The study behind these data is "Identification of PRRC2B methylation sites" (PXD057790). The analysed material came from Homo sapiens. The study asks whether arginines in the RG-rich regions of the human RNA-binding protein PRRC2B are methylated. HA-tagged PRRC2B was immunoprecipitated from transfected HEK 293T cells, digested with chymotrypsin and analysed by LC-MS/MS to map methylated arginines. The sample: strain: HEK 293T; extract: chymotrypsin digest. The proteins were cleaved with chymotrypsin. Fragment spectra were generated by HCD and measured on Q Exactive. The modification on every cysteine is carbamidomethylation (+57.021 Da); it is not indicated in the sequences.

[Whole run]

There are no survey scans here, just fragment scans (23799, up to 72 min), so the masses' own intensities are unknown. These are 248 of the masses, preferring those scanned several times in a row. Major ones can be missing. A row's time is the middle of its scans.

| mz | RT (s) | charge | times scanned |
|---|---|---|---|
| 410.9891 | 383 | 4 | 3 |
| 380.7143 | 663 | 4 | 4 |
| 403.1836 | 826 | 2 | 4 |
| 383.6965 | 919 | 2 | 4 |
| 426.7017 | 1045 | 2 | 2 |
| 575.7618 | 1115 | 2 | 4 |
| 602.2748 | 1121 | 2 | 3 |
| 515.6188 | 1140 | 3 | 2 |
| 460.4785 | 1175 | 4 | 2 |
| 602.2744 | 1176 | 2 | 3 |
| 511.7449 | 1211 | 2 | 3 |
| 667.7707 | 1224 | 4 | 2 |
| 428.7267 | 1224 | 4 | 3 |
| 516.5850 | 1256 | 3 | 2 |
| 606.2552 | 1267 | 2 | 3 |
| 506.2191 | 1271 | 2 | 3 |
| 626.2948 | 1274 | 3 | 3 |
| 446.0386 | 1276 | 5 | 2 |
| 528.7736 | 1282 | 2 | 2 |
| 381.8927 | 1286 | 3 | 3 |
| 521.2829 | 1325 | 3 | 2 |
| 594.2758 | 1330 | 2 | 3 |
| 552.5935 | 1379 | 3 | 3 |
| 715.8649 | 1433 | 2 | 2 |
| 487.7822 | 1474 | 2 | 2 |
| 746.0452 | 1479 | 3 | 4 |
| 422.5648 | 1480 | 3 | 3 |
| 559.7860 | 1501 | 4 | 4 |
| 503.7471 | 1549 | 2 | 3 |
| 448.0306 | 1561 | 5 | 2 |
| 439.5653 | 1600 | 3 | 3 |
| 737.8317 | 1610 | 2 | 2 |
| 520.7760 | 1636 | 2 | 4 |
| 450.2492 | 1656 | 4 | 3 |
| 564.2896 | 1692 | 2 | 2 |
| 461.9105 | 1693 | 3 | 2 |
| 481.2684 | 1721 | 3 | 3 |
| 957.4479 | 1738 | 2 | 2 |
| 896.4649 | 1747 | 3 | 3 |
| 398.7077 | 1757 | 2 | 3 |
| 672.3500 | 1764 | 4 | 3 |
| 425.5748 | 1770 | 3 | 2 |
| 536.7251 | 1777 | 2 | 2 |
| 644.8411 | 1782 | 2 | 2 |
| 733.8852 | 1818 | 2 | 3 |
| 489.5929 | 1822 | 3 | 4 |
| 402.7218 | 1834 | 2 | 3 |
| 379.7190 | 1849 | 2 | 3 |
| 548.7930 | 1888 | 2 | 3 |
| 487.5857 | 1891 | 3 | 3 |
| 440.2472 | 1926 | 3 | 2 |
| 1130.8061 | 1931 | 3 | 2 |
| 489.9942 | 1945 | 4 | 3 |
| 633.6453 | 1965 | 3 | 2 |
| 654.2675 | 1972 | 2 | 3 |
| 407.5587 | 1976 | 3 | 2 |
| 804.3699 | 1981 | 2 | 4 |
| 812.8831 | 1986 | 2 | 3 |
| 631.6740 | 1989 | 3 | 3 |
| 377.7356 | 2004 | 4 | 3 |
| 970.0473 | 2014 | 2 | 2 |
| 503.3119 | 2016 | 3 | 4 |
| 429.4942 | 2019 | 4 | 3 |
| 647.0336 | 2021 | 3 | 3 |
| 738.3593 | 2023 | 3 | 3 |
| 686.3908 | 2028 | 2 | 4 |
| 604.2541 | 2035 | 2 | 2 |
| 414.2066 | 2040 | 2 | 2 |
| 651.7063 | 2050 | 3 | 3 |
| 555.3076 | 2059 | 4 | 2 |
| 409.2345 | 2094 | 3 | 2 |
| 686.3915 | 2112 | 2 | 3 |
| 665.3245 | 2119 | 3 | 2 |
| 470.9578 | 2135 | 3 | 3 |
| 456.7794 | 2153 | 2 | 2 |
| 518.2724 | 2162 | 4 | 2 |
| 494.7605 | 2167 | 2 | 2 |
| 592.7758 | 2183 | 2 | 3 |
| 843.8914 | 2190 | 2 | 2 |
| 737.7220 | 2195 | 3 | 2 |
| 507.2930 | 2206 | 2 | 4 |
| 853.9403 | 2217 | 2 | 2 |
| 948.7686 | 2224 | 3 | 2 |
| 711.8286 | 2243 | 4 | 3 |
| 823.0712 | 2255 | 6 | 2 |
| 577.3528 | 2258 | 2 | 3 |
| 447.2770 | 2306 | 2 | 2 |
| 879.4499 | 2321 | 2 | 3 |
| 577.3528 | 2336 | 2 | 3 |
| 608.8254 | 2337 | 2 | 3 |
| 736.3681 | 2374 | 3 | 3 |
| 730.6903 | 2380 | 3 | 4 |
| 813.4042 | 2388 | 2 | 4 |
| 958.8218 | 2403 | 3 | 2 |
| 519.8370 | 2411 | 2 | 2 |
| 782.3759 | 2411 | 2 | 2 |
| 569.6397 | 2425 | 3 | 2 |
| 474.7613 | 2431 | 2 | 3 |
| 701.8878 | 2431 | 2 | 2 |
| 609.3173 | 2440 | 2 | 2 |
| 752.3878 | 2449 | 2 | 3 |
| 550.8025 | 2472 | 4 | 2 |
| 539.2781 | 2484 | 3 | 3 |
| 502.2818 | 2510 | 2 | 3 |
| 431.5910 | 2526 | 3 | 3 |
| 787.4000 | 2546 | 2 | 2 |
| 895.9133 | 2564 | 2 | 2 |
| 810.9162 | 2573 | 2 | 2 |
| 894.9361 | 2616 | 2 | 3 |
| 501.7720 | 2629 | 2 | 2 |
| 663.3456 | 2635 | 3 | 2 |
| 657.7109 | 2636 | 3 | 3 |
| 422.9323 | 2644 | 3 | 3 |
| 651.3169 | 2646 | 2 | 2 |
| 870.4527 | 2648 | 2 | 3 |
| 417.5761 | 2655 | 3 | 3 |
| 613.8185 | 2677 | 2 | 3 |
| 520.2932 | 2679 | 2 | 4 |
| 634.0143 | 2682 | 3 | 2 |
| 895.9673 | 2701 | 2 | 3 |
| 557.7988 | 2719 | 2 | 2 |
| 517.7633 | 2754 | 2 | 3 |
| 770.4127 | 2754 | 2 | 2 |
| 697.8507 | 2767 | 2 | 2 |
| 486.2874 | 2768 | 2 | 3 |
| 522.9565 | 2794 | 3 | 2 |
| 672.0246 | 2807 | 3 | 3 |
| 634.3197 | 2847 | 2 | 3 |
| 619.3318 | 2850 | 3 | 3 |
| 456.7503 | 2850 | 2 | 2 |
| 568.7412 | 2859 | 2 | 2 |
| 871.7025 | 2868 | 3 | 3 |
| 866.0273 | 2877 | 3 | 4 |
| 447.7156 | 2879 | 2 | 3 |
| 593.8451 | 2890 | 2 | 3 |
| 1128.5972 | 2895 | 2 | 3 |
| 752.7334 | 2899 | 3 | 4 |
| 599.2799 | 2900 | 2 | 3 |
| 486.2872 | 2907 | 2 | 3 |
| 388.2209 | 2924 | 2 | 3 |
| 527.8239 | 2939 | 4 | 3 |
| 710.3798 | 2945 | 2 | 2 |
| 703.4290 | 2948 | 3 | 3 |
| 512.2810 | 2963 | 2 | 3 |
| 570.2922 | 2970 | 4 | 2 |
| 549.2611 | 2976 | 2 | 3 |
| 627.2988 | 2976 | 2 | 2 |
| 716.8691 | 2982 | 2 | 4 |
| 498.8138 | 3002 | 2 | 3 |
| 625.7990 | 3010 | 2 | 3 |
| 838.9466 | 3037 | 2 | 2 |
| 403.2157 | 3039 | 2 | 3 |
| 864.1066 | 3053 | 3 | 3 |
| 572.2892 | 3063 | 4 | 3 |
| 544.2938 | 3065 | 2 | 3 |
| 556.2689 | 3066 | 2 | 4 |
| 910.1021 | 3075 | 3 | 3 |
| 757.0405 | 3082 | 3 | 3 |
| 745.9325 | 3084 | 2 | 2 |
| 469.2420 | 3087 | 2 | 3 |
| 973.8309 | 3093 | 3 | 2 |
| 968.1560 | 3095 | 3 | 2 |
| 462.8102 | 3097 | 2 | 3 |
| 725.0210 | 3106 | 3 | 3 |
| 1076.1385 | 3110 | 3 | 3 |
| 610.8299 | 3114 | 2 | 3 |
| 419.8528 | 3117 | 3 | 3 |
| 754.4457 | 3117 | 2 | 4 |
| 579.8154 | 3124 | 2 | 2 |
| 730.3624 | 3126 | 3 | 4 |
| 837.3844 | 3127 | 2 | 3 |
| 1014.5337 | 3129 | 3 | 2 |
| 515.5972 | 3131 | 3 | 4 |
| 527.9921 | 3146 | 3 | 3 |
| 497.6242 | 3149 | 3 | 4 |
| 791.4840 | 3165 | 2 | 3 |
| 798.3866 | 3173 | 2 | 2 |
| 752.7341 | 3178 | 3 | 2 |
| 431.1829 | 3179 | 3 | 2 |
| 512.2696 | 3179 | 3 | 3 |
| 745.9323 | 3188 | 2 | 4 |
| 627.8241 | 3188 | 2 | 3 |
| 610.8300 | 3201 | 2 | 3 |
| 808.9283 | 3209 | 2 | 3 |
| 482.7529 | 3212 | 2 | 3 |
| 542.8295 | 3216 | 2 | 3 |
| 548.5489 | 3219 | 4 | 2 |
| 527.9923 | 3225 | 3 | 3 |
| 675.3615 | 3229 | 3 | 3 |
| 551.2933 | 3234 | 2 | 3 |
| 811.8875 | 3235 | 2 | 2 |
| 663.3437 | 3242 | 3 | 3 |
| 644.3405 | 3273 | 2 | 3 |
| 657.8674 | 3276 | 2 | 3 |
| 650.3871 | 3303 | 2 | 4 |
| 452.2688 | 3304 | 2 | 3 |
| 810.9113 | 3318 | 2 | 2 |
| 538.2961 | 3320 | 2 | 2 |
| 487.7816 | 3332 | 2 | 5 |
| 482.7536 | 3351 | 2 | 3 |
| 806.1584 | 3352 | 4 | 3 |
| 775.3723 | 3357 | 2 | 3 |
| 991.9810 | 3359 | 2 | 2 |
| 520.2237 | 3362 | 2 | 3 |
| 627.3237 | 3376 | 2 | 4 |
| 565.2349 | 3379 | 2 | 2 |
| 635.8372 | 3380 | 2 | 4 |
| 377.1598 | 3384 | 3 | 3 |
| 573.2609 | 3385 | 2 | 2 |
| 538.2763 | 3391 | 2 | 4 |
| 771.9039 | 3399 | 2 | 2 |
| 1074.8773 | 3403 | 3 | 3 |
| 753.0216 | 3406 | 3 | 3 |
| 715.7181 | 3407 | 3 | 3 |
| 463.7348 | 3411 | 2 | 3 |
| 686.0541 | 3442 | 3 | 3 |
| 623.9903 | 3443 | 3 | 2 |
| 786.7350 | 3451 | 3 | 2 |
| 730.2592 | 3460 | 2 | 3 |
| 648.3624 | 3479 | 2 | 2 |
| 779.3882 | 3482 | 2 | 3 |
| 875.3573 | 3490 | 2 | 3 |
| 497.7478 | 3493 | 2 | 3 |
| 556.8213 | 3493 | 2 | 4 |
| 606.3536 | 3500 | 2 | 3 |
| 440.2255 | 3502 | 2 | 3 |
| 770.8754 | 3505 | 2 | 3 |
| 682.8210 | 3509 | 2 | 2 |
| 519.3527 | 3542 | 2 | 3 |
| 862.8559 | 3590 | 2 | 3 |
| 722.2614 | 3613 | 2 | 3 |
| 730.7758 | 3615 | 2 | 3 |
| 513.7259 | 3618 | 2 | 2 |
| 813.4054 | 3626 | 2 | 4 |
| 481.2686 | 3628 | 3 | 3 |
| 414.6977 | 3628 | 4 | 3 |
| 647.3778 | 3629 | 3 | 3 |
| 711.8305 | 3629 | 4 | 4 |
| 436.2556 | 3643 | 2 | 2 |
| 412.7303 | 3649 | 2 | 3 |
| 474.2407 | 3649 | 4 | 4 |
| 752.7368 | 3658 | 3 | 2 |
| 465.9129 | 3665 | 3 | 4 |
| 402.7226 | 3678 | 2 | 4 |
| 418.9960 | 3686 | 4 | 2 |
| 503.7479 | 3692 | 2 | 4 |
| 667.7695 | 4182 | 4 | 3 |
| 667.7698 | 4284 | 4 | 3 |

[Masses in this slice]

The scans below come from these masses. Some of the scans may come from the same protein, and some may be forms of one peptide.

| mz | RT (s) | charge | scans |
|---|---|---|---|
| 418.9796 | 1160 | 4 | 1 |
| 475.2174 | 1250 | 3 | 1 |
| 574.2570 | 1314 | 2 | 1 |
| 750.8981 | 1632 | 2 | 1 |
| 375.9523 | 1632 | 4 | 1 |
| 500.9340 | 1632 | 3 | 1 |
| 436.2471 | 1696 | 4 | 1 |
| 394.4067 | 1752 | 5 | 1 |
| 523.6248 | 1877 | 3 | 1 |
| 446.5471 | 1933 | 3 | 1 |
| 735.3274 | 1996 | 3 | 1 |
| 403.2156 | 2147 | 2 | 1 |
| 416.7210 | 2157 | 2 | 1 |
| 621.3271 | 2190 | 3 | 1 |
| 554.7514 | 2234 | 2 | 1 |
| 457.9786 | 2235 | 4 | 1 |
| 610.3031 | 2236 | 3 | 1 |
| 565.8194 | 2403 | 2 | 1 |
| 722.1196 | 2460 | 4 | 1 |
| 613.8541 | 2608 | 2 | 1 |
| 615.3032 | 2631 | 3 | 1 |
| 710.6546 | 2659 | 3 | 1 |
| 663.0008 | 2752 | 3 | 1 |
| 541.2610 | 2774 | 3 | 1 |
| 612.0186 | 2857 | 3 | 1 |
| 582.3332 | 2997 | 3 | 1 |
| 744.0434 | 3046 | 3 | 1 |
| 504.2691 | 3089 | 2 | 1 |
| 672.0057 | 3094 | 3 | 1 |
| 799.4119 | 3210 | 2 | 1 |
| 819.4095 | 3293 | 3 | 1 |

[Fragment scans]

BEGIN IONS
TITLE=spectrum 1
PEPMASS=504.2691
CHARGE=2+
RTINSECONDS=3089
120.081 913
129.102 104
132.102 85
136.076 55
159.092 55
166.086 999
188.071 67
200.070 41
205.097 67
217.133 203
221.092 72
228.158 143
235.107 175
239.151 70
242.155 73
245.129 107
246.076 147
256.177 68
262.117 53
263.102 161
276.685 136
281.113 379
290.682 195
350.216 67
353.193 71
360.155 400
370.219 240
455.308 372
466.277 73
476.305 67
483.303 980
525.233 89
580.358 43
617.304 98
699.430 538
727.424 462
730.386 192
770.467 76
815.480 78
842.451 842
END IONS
Ion assignments: y1 = 166.086 | b4 = 483.303 | F immonium = 120.081 | b7 = 842.451 | a6 = 699.430 | b6 = 727.424 | int. PFD = 360.155 | y2 = 281.113 | a4 = 455.308 | b3 = 370.219 | int. PF-CO = 217.133 | b5²⁺ = 290.682 | y2-H2O = 263.102 | int. PF = 245.129 | y4 = 525.233 | b4-NH3 = 466.277 | b4²⁺ = 242.155 | b3-NH3 = 353.193 | b2-NH3 = 239.151 | b2 = 256.177 | b5 = 580.358
Peptide: VRNLPFDF - almost certain, 99%

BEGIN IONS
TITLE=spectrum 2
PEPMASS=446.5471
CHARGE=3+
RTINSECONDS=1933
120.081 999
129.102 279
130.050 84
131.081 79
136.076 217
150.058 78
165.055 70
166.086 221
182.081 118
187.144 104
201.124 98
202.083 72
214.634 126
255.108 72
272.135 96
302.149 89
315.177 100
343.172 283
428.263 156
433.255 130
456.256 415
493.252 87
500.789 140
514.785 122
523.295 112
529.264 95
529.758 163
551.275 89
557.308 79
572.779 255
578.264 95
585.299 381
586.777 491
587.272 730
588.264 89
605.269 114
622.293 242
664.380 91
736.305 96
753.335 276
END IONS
Ion assignments: F immonium = 120.081 | b10²⁺ = 586.777 | b4 = 456.256 | b5 = 585.299 | b3 = 343.172 | y6 = 753.335 | y5 = 622.293 | y1 = 166.086 | b9²⁺ = 529.758 | a4 = 428.263 | y5-NH3 = 605.269 | a3 = 315.177 | b2 = 272.135 | y6-NH3 = 736.305 | b10-NH3²⁺ = 578.264 | y4 = 493.252 | a5 = 557.308 | b2-NH3 = 255.108
Peptide: DRAIEMERGNF - almost certain, 99%

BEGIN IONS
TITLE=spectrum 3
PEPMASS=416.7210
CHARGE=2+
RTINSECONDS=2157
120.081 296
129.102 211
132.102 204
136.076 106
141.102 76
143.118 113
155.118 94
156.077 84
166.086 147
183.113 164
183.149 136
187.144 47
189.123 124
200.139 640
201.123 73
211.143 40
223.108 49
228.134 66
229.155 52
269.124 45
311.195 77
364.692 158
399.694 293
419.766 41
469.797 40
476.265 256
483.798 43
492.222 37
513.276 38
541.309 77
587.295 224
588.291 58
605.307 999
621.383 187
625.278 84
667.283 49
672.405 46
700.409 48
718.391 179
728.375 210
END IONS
Ion assignments: y5 = 605.307 | a2 = 200.139 | y4 = 476.265 | y5-H2O = 587.295 | y1 = 132.102 | y6 = 718.391 | y2 = 189.123 | b2 = 228.134 | b4 = 513.276
Peptide: NLERMGL - almost certain, 99%

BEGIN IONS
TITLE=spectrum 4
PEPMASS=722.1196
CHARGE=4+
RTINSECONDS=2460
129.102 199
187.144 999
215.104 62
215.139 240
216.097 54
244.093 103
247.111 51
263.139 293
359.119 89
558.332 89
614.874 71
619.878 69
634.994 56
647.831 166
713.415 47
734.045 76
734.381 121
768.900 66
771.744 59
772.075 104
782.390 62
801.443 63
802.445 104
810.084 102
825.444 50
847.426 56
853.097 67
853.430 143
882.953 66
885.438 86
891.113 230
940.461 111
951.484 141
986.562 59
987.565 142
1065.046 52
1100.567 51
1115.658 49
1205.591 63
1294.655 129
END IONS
Ion assignments: a2 = 187.144 | y2 = 263.139 | b2 = 215.139 | y25³⁺ = 891.113 | y12²⁺ = 647.831 | y7 = 853.430 | y18²⁺ = 951.484 | y12 = 1294.655 | b22³⁺ = 734.381 | y8 = 940.461 | y22³⁺ M+1 = 772.075 | int. NE = 244.093 | y23³⁺ = 810.084 | int. NED = 359.119 | y21³⁺ = 734.045 | y24³⁺ = 853.097 | y17²⁺ = 882.953 | y15²⁺ = 768.900 | y6 = 782.390 | y22³⁺ = 771.744 | int. NE-CO = 216.097 | y20²⁺ = 1065.046 | y21²⁺ = 1100.567 | y16²⁺ = 825.444
Peptide: TLNEDLANIHDIGGKPASVSAPREHPF - almost certain, 99%

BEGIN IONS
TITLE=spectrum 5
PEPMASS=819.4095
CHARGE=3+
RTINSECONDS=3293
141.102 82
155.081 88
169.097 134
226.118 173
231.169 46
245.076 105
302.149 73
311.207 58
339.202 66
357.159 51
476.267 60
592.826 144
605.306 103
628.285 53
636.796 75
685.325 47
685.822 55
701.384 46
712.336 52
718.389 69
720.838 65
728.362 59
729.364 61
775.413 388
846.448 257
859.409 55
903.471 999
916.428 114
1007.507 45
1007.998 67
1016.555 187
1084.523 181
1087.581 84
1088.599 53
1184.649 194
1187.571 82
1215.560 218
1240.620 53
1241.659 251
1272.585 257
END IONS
Ion assignments: y9 = 903.471 | y7 = 775.413 | y8 = 846.448 | b13 = 1272.585 | y13 = 1241.659 | b12 = 1215.560 | y12 = 1184.649 | y10 = 1016.555 | b11 = 1084.523 | int. GPA = 226.118 | y12²⁺ = 592.826 | int. PA = 169.097 | b9 = 916.428 | y5 = 605.306 | int. GP = 155.081 | y11 = 1087.581 | a12 = 1187.571 | int. PA-CO = 141.102 | b13²⁺ = 636.796 | y6 = 718.389 | int. GPAL = 339.202 | b15²⁺ = 720.838 | y4 = 476.267 | b7 = 728.362 | b8 = 859.409 | b14²⁺ M+1 = 685.822 | b13-NH3²⁺ = 628.285 | b15-NH3²⁺ = 712.336 | int. MGPA = 357.159 | b14²⁺ = 685.325 | y20²⁺ = 1007.507
Peptide: GANSLERMGPAMGPALGAGIERMGL - almost certain, 99%

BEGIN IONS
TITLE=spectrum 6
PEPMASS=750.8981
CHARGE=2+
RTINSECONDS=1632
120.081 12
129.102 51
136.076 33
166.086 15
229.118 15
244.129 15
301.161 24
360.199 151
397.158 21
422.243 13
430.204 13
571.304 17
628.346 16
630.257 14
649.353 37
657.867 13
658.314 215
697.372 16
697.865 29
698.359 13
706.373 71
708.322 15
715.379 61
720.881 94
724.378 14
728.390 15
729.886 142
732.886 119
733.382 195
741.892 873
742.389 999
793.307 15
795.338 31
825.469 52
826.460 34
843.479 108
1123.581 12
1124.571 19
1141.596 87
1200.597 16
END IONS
Ion assignments: prec-NH3²⁺ = 742.389 | prec-H2O²⁺ = 741.892 | b6 = 658.314 | y3 = 360.199 | y7 = 843.479 | b10 = 1141.596 | b12²⁺ = 706.373 | y7-H2O = 825.469 | b11²⁺ = 649.353 | y7-NH3 = 826.460 | b12-NH3²⁺ = 697.865 | b3 = 301.161 | b10-NH3 = 1124.571 | b10²⁺ = 571.304 | b12-H2O²⁺ = 697.372 | int. ID = 229.118 | y7²⁺ = 422.243 | b4 = 430.204 | b10-H2O = 1123.581
Peptide: SGREIDVRIDRNA - highly likely, 95%

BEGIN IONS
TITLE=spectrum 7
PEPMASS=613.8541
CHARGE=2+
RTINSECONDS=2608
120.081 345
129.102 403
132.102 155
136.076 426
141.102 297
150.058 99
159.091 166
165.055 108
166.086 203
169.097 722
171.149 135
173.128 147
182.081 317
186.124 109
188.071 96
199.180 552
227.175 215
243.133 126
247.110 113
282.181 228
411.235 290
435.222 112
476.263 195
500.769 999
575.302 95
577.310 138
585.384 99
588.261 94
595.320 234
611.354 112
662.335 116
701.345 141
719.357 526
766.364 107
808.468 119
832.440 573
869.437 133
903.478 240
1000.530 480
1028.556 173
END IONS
Ion assignments: y10²⁺ = 500.769 | int. PA = 169.097 | y8 = 832.440 | a2 = 199.180 | y7 = 719.357 | y10 = 1000.530 | int. PA-CO = 141.102 | y9 = 903.478 | int. LPA = 282.181 | b2 = 227.175 | y1 = 132.102 | y7-H2O = 701.345 | y2-H2O = 243.133 | y6 = 662.335 | int. GK = 186.124 | y5 = 575.302
Peptide: ILPALGSGKEEL - almost certain, 99%

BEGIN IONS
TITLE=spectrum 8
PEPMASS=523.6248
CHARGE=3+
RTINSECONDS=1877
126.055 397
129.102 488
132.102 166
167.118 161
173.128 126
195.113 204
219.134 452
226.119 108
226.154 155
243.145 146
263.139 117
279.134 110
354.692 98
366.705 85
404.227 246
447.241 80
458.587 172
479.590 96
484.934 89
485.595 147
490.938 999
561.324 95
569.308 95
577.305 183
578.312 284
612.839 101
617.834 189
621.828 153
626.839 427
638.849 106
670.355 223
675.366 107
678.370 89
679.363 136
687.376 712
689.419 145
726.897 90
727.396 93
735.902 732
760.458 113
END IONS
Ion assignments: y13³⁺ = 490.938 | y13²⁺ = 735.902 | y12²⁺ = 687.376 | y2 = 219.134 | b2 = 195.113 | y12³⁺ = 458.587 | y1 = 132.102 | a2 = 167.118 | y6 = 689.419 | y7 = 760.458 | b12²⁺ = 675.366 | y11²⁺ = 638.849 | y5 = 561.324 | y13-NH3²⁺ = 727.396 | y13-H2O²⁺ = 726.897 | y12-H2O²⁺ = 678.370
Peptide: PPPKEQMAKDKVSL selected as M+1 - highly likely, 90%

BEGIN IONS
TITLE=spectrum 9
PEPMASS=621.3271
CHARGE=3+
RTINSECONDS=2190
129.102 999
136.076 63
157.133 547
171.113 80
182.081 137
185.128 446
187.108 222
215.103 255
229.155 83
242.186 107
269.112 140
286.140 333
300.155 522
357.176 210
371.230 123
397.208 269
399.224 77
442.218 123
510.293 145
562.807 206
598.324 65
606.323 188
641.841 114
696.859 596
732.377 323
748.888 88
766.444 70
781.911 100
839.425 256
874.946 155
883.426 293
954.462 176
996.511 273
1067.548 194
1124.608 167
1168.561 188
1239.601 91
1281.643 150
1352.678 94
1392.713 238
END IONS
Ion assignments: y12²⁺ = 696.859 | a2 = 157.133 | b3 = 300.155 | b2 = 185.128 | int. ADV = 286.140 | y13²⁺ = 732.377 | y3 = 397.208 | y15²⁺ = 839.425 | int. DV = 215.103 | y12 = 1392.713 | int. DV-CO = 187.108 | int. ADVA = 357.176 | y16²⁺ = 874.946 | y4 = 510.293 | y2 = 269.112 | y1 = 182.081 | a4 = 371.230 | int. IK = 242.186 | y14²⁺ = 781.911 | b13 = 1352.678 | int. VA = 171.113 | b4 = 399.224 | Y immonium = 136.076
Peptide: IADVAPSAIRENDIKSY - almost certain, 99%

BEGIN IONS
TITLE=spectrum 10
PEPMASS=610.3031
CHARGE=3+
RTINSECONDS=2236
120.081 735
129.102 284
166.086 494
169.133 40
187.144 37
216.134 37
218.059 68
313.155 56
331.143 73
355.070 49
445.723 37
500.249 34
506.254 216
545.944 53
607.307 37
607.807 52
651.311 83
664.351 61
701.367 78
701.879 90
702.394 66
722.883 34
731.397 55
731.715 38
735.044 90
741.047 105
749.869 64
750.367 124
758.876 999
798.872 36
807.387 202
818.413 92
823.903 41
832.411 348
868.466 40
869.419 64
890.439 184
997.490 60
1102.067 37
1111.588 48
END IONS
Ion assignments: b14²⁺ = 758.876 | F immonium = 120.081 | y1 = 166.086 | y14²⁺ = 807.387 | b14-NH3²⁺ = 750.367 | b13²⁺ = 701.367 | y7 = 869.419 | b14-H2O²⁺ = 749.869 | y2 = 313.155 | b15-NH3²⁺ = 823.903 | b2 = 216.134 | y14-NH3²⁺ = 798.872 | b10-H2O²⁺ = 500.249
Peptide: SKSRQGSTQGRLDDFF - highly likely, 90%

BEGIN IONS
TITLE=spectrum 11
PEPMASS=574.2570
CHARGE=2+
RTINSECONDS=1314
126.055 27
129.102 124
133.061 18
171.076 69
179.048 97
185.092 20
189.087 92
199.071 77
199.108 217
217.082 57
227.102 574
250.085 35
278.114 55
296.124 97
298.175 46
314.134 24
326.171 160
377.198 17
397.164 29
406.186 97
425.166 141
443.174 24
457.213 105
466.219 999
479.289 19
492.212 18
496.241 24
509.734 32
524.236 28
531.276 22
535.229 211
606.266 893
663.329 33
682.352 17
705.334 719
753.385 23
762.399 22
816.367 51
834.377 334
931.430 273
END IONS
Ion assignments: y8²⁺ = 466.219 | y5 = 606.266 | y6 = 705.334 | int. PE = 227.102 | y7 = 834.377 | y8 = 931.430 | int. PE-CO = 199.108 | y4 = 535.229 | int. PEV = 326.171 | b4-H2O = 425.166 | y8-H2O²⁺ = 457.213 | b3-H2O = 296.124 | y1 = 179.048 | y3 = 406.186 | a2 = 189.087 | b2-H2O = 199.071 | b2 = 217.082 | y7-H2O = 816.367 | y2 = 250.085 | y9²⁺ = 509.734 | b5-H2O = 524.236 | b4 = 443.174 | b3 = 314.134 | int. SP = 185.092 | int. PEVAER = 682.352
Peptide: ESPEVAERAC - almost certain, 99%

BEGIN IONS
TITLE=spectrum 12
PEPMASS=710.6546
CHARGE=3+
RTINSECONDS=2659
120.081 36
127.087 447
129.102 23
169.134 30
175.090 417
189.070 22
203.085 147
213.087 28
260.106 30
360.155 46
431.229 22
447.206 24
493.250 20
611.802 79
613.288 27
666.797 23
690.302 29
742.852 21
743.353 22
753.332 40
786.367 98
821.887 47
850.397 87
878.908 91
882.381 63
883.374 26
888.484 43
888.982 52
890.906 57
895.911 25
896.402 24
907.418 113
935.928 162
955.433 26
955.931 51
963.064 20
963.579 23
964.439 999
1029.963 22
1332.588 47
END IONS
Ion assignments: y19²⁺ = 964.439 | a2 = 175.090 | y18²⁺ = 935.928 | b2 = 203.085 | y17²⁺ = 907.418 | y13²⁺ = 786.367 | y16²⁺ = 878.908 | y15²⁺ = 850.397 | y10²⁺ = 611.802 | y7 = 882.381 | y19-NH3²⁺ = 955.931 | y14²⁺ = 821.887 | y6 = 753.332 | F immonium = 120.081 | b3 = 260.106 | y19-H2O²⁺ = 955.433 | y12²⁺ M+1 = 743.353 | y20²⁺ = 1029.963 | int. MG = 189.070 | y12²⁺ = 742.852 | y4 = 493.250
Peptide: AMGGGGGASFDRAIEMERGNF - almost certain, 99%

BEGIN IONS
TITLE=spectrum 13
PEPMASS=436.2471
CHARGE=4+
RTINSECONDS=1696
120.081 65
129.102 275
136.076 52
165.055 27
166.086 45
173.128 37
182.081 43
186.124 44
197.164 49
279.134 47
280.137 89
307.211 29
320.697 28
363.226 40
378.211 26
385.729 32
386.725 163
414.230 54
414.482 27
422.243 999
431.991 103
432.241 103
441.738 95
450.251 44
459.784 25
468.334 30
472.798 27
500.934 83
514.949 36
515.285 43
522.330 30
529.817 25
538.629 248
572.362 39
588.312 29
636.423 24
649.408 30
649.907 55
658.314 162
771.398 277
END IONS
Ion assignments: y7²⁺ = 422.243 | y14³⁺ = 538.629 | prec-NH3⁴⁺ M+1 = 432.241 | prec-NH3⁴⁺ = 431.991 | b8-NH3²⁺ = 441.738 | y13³⁺ = 500.934 | b8²⁺ = 450.251 | y5 = 588.312
Peptide: KLSGREIDVRIDRNA - highly likely, 90%

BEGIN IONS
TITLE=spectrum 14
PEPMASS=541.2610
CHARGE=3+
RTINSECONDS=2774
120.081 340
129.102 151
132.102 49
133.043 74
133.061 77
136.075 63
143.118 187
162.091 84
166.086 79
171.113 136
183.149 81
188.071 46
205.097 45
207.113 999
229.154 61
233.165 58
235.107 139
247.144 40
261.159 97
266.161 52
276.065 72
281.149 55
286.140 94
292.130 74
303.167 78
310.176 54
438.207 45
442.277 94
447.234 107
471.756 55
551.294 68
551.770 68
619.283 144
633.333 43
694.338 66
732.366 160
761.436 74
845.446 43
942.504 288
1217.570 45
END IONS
Ion assignments: a2 = 207.113 | F immonium = 120.081 | y8 = 942.504 | int. GL-CO = 143.118 | y6 = 732.366 | y5 = 619.283 | b2 = 235.107 | int. GL = 171.113 | y3 = 447.234 | int. GLD = 286.140 | b3 = 292.130 | C(cam) immonium = 133.043 | int. DC = 276.065 | y9²⁺ = 551.770 | y12²⁺ = 694.338 | Y immonium = 136.075 | y8²⁺ = 471.756 | y2 = 310.176 | int. HK = 266.161 | int. GDHK = 438.207 | y10 = 1217.570 | int. FG = 205.097 | int. PILGDH = 633.333 | y7 = 845.446
Peptide: SFGLDCPILGDHKY - almost certain, 99%

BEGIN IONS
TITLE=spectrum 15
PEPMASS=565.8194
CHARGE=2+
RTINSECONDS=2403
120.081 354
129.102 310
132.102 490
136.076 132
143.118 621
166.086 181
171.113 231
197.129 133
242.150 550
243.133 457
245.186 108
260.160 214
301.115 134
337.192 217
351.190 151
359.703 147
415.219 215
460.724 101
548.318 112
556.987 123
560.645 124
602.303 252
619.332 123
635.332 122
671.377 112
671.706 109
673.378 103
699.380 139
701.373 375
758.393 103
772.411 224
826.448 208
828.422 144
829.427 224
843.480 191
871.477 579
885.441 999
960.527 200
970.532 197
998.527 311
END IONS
Ion assignments: a2 = 143.118 | b10 = 871.477 | y2-H2O = 242.150 | y1 = 132.102 | y2-NH3 = 243.133 | b2 = 171.113 | b9 = 772.411 | y2 = 260.160 | y10 = 960.527 | a10 = 843.480
Peptide: GLPVHGGPGVQL - highly likely, 90%

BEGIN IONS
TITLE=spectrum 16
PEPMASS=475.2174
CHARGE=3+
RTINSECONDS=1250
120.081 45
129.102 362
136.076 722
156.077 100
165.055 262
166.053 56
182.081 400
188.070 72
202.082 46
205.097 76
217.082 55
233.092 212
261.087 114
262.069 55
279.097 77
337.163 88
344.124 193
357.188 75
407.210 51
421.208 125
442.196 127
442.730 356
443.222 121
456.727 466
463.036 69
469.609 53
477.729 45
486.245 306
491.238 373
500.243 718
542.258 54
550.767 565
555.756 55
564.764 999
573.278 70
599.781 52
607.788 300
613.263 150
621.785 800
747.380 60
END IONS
Ion assignments: b10²⁺ = 564.764 | b11²⁺ = 621.785 | Y immonium = 136.076 | b9²⁺ = 500.243 | b8²⁺ = 456.727 | y1 = 182.081 | b9-H2O²⁺ = 491.238 | b7²⁺ = 421.208 | b5²⁺ = 337.163 | y2-NH3 = 279.097 | b3 = 357.188 | b10-H2O²⁺ = 555.756 | int. SE = 217.082
Peptide: RAECRPAASENY - almost certain, 99%

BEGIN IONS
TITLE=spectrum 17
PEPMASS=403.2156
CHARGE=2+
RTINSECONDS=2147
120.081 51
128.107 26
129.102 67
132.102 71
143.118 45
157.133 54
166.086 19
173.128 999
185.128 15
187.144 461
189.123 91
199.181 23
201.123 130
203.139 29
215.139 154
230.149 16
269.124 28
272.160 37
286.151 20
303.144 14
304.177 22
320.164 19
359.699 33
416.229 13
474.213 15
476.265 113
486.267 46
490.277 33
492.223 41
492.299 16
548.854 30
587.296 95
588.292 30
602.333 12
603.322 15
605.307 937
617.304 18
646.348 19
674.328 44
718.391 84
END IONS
Ion assignments: a2 = 173.128 | y5 = 605.307 | b2 = 201.123 | y4 = 476.265 | y5-H2O = 587.296 | y2 = 189.123 | y6 = 718.391 | y1 = 132.102 | b4 = 486.267 | b6 = 674.328 | y6²⁺ = 359.699 | int. ER = 286.151 | y3 = 320.164 | b5 = 617.304 | int. ERMG = 474.213
Peptide: SLERMGL - almost certain, 99%

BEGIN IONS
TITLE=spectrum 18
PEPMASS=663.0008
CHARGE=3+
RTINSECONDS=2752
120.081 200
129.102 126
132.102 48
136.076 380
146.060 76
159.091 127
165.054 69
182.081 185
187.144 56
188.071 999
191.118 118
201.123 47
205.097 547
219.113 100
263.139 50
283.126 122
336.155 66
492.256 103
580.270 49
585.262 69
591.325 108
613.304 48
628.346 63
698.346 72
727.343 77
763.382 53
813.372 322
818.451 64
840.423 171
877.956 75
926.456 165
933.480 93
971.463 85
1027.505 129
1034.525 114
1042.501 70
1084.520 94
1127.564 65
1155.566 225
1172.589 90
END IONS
Ion assignments: y1 = 205.097 | b7 = 813.372 | b11 = 1155.566 | b8 = 926.456 | b9 = 1027.505 | W immonium = 159.091 | b10 = 1084.520 | b6 = 698.346 | b5 = 585.262 | a11 = 1127.564 | b14²⁺ = 763.382
Peptide: (ac)-AERGELDLTGAKQNTGVW - almost certain, 99%

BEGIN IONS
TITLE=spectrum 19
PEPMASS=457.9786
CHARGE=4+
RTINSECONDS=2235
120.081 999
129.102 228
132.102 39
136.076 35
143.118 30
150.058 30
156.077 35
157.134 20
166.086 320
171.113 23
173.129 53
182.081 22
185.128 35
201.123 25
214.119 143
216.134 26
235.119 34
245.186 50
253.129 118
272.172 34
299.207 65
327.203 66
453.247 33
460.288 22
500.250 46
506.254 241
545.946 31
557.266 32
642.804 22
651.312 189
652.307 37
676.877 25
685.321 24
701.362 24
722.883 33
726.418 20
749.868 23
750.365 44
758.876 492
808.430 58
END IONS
The same neutral mass as scan 10, in a different charge state and at about the same time. Recurring here: that scan's b2, b13²⁺, b14²⁺ and y1.
Ion assignments: F immonium = 120.081 | b14²⁺ = 758.876 | y1 = 166.086 | b14³⁺ = 506.254 | b10-H2O²⁺ = 500.250 | b14-NH3²⁺ = 750.365 | b2 = 216.134 | b13²⁺ = 701.362 | b14-H2O²⁺ = 749.868
Peptide: SKSRQGSTQGRLDDFF - highly likely, 90%

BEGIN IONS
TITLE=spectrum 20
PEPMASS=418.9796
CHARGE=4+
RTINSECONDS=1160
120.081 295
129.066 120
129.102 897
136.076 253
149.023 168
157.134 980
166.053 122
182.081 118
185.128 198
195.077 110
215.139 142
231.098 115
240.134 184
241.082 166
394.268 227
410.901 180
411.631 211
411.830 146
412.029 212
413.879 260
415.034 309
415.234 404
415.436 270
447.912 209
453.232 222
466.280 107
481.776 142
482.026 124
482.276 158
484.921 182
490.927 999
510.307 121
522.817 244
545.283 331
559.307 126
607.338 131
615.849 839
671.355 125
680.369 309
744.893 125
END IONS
Ion assignments: a2 = 157.134 | y10²⁺ = 615.849 | y11²⁺ = 680.369 | y8²⁺ = 522.817 | y6²⁺ = 394.268 | b2 = 185.128 | y10³⁺ = 410.901 | y10-NH3²⁺ = 607.338 | y12²⁺ = 744.893
Peptide: AIEEGEQEKRKRSL - highly likely, 90%

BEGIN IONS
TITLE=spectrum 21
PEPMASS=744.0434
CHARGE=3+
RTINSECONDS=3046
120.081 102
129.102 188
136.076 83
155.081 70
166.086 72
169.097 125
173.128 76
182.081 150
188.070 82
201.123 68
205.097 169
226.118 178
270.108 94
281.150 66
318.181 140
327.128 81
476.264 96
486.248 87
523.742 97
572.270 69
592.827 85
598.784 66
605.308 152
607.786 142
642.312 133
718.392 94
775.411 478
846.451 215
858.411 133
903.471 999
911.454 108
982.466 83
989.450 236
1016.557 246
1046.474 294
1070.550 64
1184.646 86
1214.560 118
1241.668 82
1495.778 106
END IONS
Against scan 5, the neutral mass is about 226.10 Da lighter. Recurring here: that scan's y6, y7, y8, y9, y10, y12, y12²⁺ and y13. Shifted by that mass, divided by the ion's charge: that scan's b11 to 858.411 (b8 here), b12 to 989.450 (b9 here), b13 to 1046.474 (b10 here), b13²⁺ to 523.742 (b10²⁺ here), b14²⁺ to 572.270 (b11²⁺ here).
Ion assignments: y9 = 903.471 | y7 = 775.411 | b10 = 1046.474 | y10 = 1016.557 | b9 = 989.450 | y8 = 846.451 | int. GPA = 226.118 | y5 = 605.308 | b12²⁺ = 607.786 | b8 = 858.411 | int. PA = 169.097 | b12 = 1214.560 | b10²⁺ = 523.742 | y4 = 476.264 | y6 = 718.392 | y12 = 1184.646 | y12²⁺ = 592.827 | y13 = 1241.668 | a2 = 173.128 | int. GP = 155.081 | b11²⁺ = 572.270 | b2 = 201.123 | b12-H2O²⁺ = 598.784
Peptide: SLERM(ox)GPAMGPALGAGIERMGL - highly likely, 95%

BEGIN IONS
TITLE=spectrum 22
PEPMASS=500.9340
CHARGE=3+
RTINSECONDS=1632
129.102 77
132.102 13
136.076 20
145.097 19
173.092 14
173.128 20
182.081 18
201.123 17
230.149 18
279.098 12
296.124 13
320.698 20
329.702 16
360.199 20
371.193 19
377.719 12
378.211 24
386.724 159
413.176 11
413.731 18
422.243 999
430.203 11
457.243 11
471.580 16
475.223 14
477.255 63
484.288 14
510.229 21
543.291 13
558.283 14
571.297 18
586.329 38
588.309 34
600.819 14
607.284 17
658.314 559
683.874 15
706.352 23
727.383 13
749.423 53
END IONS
Same neutral mass as scan 6, at another charge and at about the same time. The peaks in common include that scan's b4, b6, b10²⁺, y3 and y7²⁺.
Ion assignments: y7²⁺ = 422.243 | b6 = 658.314 | y5 = 588.309 | y3 = 360.199 | b10²⁺ = 571.297 | y7-NH3²⁺ = 413.731 | y4 = 475.223 | int. IDVR = 484.288 | y10²⁺ = 600.819 | y6-NH3 = 727.383 | b5 = 543.291 | b4 = 430.203 | b8²⁺ = 457.243 | b4-NH3 = 413.176
Peptide: SGREIDVRIDRNA - highly likely, 95%

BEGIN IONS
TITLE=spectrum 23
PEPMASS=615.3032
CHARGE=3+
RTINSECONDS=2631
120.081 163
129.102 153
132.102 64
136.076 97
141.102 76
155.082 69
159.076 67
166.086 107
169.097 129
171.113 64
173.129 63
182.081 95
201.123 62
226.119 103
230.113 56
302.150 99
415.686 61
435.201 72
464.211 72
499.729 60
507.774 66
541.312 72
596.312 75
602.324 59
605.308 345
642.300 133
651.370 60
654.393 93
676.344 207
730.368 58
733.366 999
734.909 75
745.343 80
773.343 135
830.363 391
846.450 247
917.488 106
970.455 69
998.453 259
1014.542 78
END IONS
Ion assignments: y7 = 733.366 | b8 = 830.363 | y5 = 605.308 | b10 = 998.453 | y8 = 846.450 | y6 = 676.344 | b7 = 773.343 | b6 = 642.300 | int. PA = 169.097 | y9 = 917.488 | int. GPA = 226.119 | a7 = 745.343 | y10 = 1014.542 | int. PA-CO = 141.102 | b9²⁺ = 464.211 | y3 = 435.201 | int. GP = 155.082 | a10 = 970.455 | y10²⁺ = 507.774 | int. LG = 171.113 | b8²⁺ = 415.686 | b10²⁺ = 499.729
Peptide: ERMGPAMGPALGAGIERM - almost certain, 99%

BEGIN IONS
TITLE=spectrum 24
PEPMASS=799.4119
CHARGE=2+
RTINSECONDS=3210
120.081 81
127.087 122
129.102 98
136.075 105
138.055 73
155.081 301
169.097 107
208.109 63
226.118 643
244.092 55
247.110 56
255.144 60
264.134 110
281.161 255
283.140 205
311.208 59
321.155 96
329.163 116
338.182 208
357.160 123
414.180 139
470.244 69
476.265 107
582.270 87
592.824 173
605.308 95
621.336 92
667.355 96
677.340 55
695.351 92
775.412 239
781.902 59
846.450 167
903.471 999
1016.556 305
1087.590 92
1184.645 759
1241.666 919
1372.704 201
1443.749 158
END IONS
Against scan 5, this peptide measures about 858.40 Da lighter. The peaks in common include that scan's y7, y8, y9, y10, y11, y12, y12²⁺ and y13. Moved by the same mass: scan 5's b12 to 357.160 (b4 here), b13 to 414.180 (b5 here).
Ion assignments: y9 = 903.471 | y13 = 1241.666 | y12 = 1184.645 | b3 = 226.118 | y10 = 1016.556 | b2 = 155.081 | y7 = 775.412 | y14 = 1372.704 | y12²⁺ = 592.824 | y8 = 846.450 | y15 = 1443.749 | b5 = 414.180 | b4 = 357.160 | a2 = 127.087 | a4 = 329.163 | y4 = 476.265 | int. PA = 169.097 | a8 = 667.355 | y5 = 605.308 | b8 = 695.351 | y13²⁺ = 621.336 | y11 = 1087.590 | b7 = 582.270 | b3-H2O = 208.109 | b8-H2O = 677.340
Peptide: GPAMGPALGAGIERMGL - almost certain, 99%

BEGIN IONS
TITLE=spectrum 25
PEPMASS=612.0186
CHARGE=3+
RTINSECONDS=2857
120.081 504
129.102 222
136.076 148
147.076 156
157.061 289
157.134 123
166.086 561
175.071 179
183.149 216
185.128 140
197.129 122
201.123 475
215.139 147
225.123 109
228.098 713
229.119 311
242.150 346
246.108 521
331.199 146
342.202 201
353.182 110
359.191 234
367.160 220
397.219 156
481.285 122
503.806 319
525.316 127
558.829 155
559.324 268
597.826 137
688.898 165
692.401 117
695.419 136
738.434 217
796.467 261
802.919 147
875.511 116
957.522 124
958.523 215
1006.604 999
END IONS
Ion assignments: y9 = 1006.604 | b3-H2O = 228.098 | b3 = 246.108 | int. VE-CO = 201.123 | y2-H2O = 242.150 | y9²⁺ = 503.806 | int. VE = 229.119 | b2-H2O = 157.061 | y10-NH3²⁺ = 559.324 | y7 = 796.467 | b4 = 359.191 | y13²⁺ = 738.434 | int. LVE = 342.202 | b2 = 175.071 | y12²⁺ = 688.898 | a2 = 147.076 | y3 = 397.219 | y10-H2O²⁺ = 558.829 | int. IT = 215.139 | a4 = 331.199 | int. AL = 185.128 | y6 = 695.419 | y4 = 525.316 | int. AL-CO = 157.134 | int. IT-H2O = 197.129
Peptide: SSALVELQPITGIKHQL - almost certain, 99%

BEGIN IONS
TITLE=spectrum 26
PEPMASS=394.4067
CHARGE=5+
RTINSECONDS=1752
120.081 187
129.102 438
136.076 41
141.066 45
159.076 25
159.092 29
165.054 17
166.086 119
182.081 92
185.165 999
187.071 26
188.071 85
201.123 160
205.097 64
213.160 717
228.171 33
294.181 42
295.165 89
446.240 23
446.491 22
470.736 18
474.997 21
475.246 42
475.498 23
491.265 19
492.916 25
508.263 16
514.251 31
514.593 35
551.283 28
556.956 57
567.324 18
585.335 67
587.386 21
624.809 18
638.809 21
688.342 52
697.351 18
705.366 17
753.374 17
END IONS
Ion assignments: F immonium = 120.081 | y1 = 166.086 | y15³⁺ = 556.956 | b6 = 688.342 | y2 = 294.181 | y14³⁺ = 514.251 | b2 = 187.071 | a2 = 159.076 | y9²⁺ = 491.265 | y13²⁺ = 705.366
Peptide: ADIKMENGKSKGCGVVKF - highly likely, 90%

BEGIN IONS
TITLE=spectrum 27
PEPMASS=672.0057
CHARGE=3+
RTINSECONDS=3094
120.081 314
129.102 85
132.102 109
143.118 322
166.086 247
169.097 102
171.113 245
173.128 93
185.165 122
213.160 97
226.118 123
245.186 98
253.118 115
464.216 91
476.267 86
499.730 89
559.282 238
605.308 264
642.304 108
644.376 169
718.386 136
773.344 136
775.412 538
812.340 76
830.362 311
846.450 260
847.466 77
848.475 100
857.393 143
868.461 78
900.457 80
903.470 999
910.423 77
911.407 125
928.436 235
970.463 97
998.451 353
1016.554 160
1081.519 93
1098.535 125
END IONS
Relative to scan 23, this peptide measures about 170.11 Da heavier. Recurring here: that scan's b6, b7, b8, b9²⁺, b10 and b10²⁺. Shifted by that mass: that scan's y3 to 605.308 (y5 here), y5 to 775.412 (y7 here), y6 to 846.450 (y8 here), y7 to 903.470 (y9 here), y8 to 1016.554 (y10 here).
Ion assignments: y9 = 903.470 | y7 = 775.412 | b10 = 998.451 | b8 = 830.362 | y5 = 605.308 | y8 = 846.450 | y2-H2O = 171.113 | y10 = 1016.554 | y6 = 718.386 | b7 = 773.344 | int. GPA = 226.118 | y1 = 132.102 | b6 = 642.304 | int. PA = 169.097 | a10 = 970.463 | b9²⁺ = 464.216 | b10²⁺ = 499.730 | y4 = 476.267
Peptide: ERMGPAMGPALGAGIERMGL - almost certain, 99%

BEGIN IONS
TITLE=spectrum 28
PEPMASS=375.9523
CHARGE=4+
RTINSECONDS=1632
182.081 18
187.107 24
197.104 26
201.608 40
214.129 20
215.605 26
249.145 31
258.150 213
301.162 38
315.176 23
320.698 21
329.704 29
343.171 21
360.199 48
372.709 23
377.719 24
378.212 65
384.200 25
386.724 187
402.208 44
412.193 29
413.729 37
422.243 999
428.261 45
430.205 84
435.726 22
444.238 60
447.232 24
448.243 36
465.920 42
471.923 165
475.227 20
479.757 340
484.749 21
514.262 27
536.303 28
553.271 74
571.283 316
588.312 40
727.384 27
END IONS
The same neutral mass as scan 22, in a different charge state and at about the same time. Recurring here: that scan's b4, y3, y4, y5 and y7²⁺.
Ion assignments: y7²⁺ = 422.243 | y8²⁺ = 479.757 | y5-NH3 = 571.283 | y12³⁺ = 471.923 | b4 = 430.205 | y3 = 360.199 | a4 = 402.208 | y5 = 588.312 | b3 = 301.162 | y7-NH3²⁺ = 413.729 | b8-H2O²⁺ = 448.243 | b4-H2O = 412.193 | y9²⁺ = 536.303 | int. REID = 514.262 | y6-NH3 = 727.384 | b4²⁺ = 215.605 | y6²⁺ = 372.709 | y3-NH3 = 343.171 | int. GR = 214.129 | y4 = 475.227
Peptide: SGREIDVRIDRNA - highly likely, 95%

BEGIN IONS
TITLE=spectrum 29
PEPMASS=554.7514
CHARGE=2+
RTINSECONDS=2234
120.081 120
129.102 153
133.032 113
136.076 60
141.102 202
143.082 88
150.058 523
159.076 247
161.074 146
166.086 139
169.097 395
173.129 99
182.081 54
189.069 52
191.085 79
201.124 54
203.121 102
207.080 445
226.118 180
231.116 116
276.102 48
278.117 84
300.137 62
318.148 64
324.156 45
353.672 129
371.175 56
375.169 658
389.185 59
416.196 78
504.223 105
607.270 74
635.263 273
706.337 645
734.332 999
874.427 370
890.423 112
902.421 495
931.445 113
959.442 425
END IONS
Ion assignments: b6 = 734.332 | y4 = 375.169 | a6 = 706.337 | y1 = 150.058 | b8 = 902.421 | y2 = 207.080 | b9 = 959.442 | int. PA = 169.097 | a8 = 874.427 | b5 = 635.263 | int. PA-CO = 141.102 | int. PAG = 226.118 | int. MV = 231.116 | a9 = 931.445 | y8 = 890.423 | b4 = 504.223 | int. MV-CO = 203.121 | y3 = 278.117 | a2 = 191.085 | b7²⁺ = 416.196 | a5 = 607.270 | y2-H2O = 189.069
Peptide: SMERMVPAGM - almost certain, 99%

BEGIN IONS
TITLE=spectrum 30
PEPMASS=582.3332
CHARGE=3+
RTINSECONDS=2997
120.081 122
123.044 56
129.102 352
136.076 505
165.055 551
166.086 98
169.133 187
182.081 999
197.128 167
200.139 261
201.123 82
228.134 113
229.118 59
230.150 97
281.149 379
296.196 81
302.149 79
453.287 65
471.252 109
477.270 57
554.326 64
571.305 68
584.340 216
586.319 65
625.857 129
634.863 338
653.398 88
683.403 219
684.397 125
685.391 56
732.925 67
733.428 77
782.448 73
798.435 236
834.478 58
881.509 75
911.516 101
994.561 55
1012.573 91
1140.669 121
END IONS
Ion assignments: y1 = 182.081 | Y immonium = 136.076 | y2 = 281.149 | b11²⁺ = 634.863 | a2 = 200.139 | b7 = 798.435 | b6 = 683.403 | b5 = 584.340 | int. PV-CO = 169.133 | int. PV = 197.128 | b11-H2O²⁺ = 625.857 | b10 = 1140.669 | b2 = 228.134 | b4 = 471.252 | b8 = 911.516 | int. TK = 230.150 | b9 = 1012.573 | int. DL-CO = 201.123 | int. PVV = 296.196 | y6 = 733.428 | b14²⁺ = 782.448 | b13²⁺ = 732.925 | int. DL = 229.118 | y7 = 834.478 | y4 = 477.270 | b9-H2O = 994.561
Peptide: NLKDLVDITKQPVVY - almost certain, 99%

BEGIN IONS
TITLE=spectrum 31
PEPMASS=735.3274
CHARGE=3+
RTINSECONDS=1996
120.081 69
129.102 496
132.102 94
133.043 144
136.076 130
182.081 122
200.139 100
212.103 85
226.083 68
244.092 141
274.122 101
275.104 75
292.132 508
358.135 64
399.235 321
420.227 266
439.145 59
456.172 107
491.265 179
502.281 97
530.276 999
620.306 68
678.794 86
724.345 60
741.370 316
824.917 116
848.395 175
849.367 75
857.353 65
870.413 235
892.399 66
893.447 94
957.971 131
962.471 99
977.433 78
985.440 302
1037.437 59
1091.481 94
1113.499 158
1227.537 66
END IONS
Ion assignments: b4 = 530.276 | y2 = 292.132 | b3 = 399.235 | b6 = 741.370 | b8 = 985.440 | y3 = 420.227 | b7 = 870.413 | y4 = 491.265 | y7 = 848.395 | b9 = 1113.499 | C(cam) immonium = 133.043 | int. NE = 244.092 | int. PNED = 456.172 | y2-H2O = 274.122 | int. AK = 200.139 | a4 = 502.281 | y1 = 132.102 | y9 = 1091.481 | b11²⁺ = 678.794 | int. PN = 212.103 | y8 = 977.433 | int. NE-H2O = 226.083 | y5 = 620.306 | b10 = 1227.537 | b14²⁺ = 857.353 | int. DQN = 358.135 | b6-NH3 = 724.345
Peptide: RLEMPNEDQNENNEAKCL - almost certain, 99%

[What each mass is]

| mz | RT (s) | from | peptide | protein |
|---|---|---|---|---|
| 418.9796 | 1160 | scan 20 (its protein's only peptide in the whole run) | AIEEGEQEKRKRSL | NRDE2 (rests on one peptide) |
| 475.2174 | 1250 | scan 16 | RAECRPAASENY | GTF2F2 |
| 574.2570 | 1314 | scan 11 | ESPEVAERAC | HNRNPM |
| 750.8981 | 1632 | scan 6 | SGREIDVRIDRNA | HNRNPM (or a close relative) |
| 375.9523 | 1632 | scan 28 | SGREIDVRIDRNA | HNRNPM (or a close relative) |
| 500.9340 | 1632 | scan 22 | SGREIDVRIDRNA | HNRNPM (or a close relative) |
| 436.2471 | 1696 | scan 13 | KLSGREIDVRIDRNA | HNRNPM (or a close relative) |
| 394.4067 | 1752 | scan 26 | ADIKMENGKSKGCGVVKF | HNRNPM |
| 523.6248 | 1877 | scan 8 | PPPKEQMAKDKVSL selected as M+1 | - |
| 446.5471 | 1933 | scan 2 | DRAIEMERGNF | HNRNPM |
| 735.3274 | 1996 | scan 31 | RLEMPNEDQNENNEAKCL | RPUSD4 |
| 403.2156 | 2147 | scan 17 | SLERMGL | HNRNPM |
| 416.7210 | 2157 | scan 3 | NLERMGL | HNRNPM |
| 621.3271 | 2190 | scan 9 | IADVAPSAIRENDIKSY | FEN1 |
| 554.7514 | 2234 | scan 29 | SMERMVPAGM | HNRNPM |
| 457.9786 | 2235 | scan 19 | SKSRQGSTQGRLDDFF | FEN1 |
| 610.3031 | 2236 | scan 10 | SKSRQGSTQGRLDDFF | FEN1 |
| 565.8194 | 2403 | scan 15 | GLPVHGGPGVQL | RPUSD4 |
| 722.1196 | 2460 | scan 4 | TLNEDLANIHDIGGKPASVSAPREHPF | GTF2F2 |
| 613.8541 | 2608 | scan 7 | ILPALGSGKEEL | RPUSD4 |
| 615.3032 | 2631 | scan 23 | ERMGPAMGPALGAGIERM | HNRNPM |
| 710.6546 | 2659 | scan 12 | AMGGGGGASFDRAIEMERGNF | HNRNPM |
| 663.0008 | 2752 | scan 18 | (ac)-AERGELDLTGAKQNTGVW | GTF2F2 |
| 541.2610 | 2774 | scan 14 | SFGLDCPILGDHKY | RPUSD4 |
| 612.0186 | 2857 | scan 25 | SSALVELQPITGIKHQL | RPUSD4 |
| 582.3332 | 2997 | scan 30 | NLKDLVDITKQPVVY | GTF2F2 |
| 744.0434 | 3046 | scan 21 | SLERM(ox)GPAMGPALGAGIERMGL | HNRNPM |
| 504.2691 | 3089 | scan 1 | VRNLPFDF | HNRNPM |
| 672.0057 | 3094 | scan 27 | ERMGPAMGPALGAGIERMGL | HNRNPM |
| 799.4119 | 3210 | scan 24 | GPAMGPALGAGIERMGL | HNRNPM |
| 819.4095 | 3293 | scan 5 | GANSLERMGPAMGPALGAGIERMGL | HNRNPM |

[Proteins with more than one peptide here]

- Scans 1, 2, 3, 5, 6, 11, 12, 13, 17, 21, 22, 23, 24, 26, 27, 28 and 29: 15 peptides of Heterogeneous nuclear ribonucleoprotein M (HNRNPM, P52272). These scans cover residues 528-537, 562-568, 575-581, 585-630, 657-664, 682-709 and 716-730 of its 730 residues. 2 of the peptides could also come from a close relative.
- Scans 4, 16, 18 and 30: 4 peptides of General transcription factor IIF subunit 2 (GTF2F2, P13984). These scans cover residues 2-19, 57-83, 113-124 and 198-212 of its 249 residues.
- Scans 7, 14, 15, 25 and 31: 5 peptides of Pseudouridylate synthase RPUSD4, mitochondrial (RPUSD4, Q96CM3). These scans cover residues 114-125, 255-271, 276-289, 328-339 and 357-374 of its 377 residues.
- Scans 9, 10 and 19: 2 peptides of Flap endonuclease 1 (FEN1, P39748). These scans cover residues 10-26 and 329-344 of its 380 residues.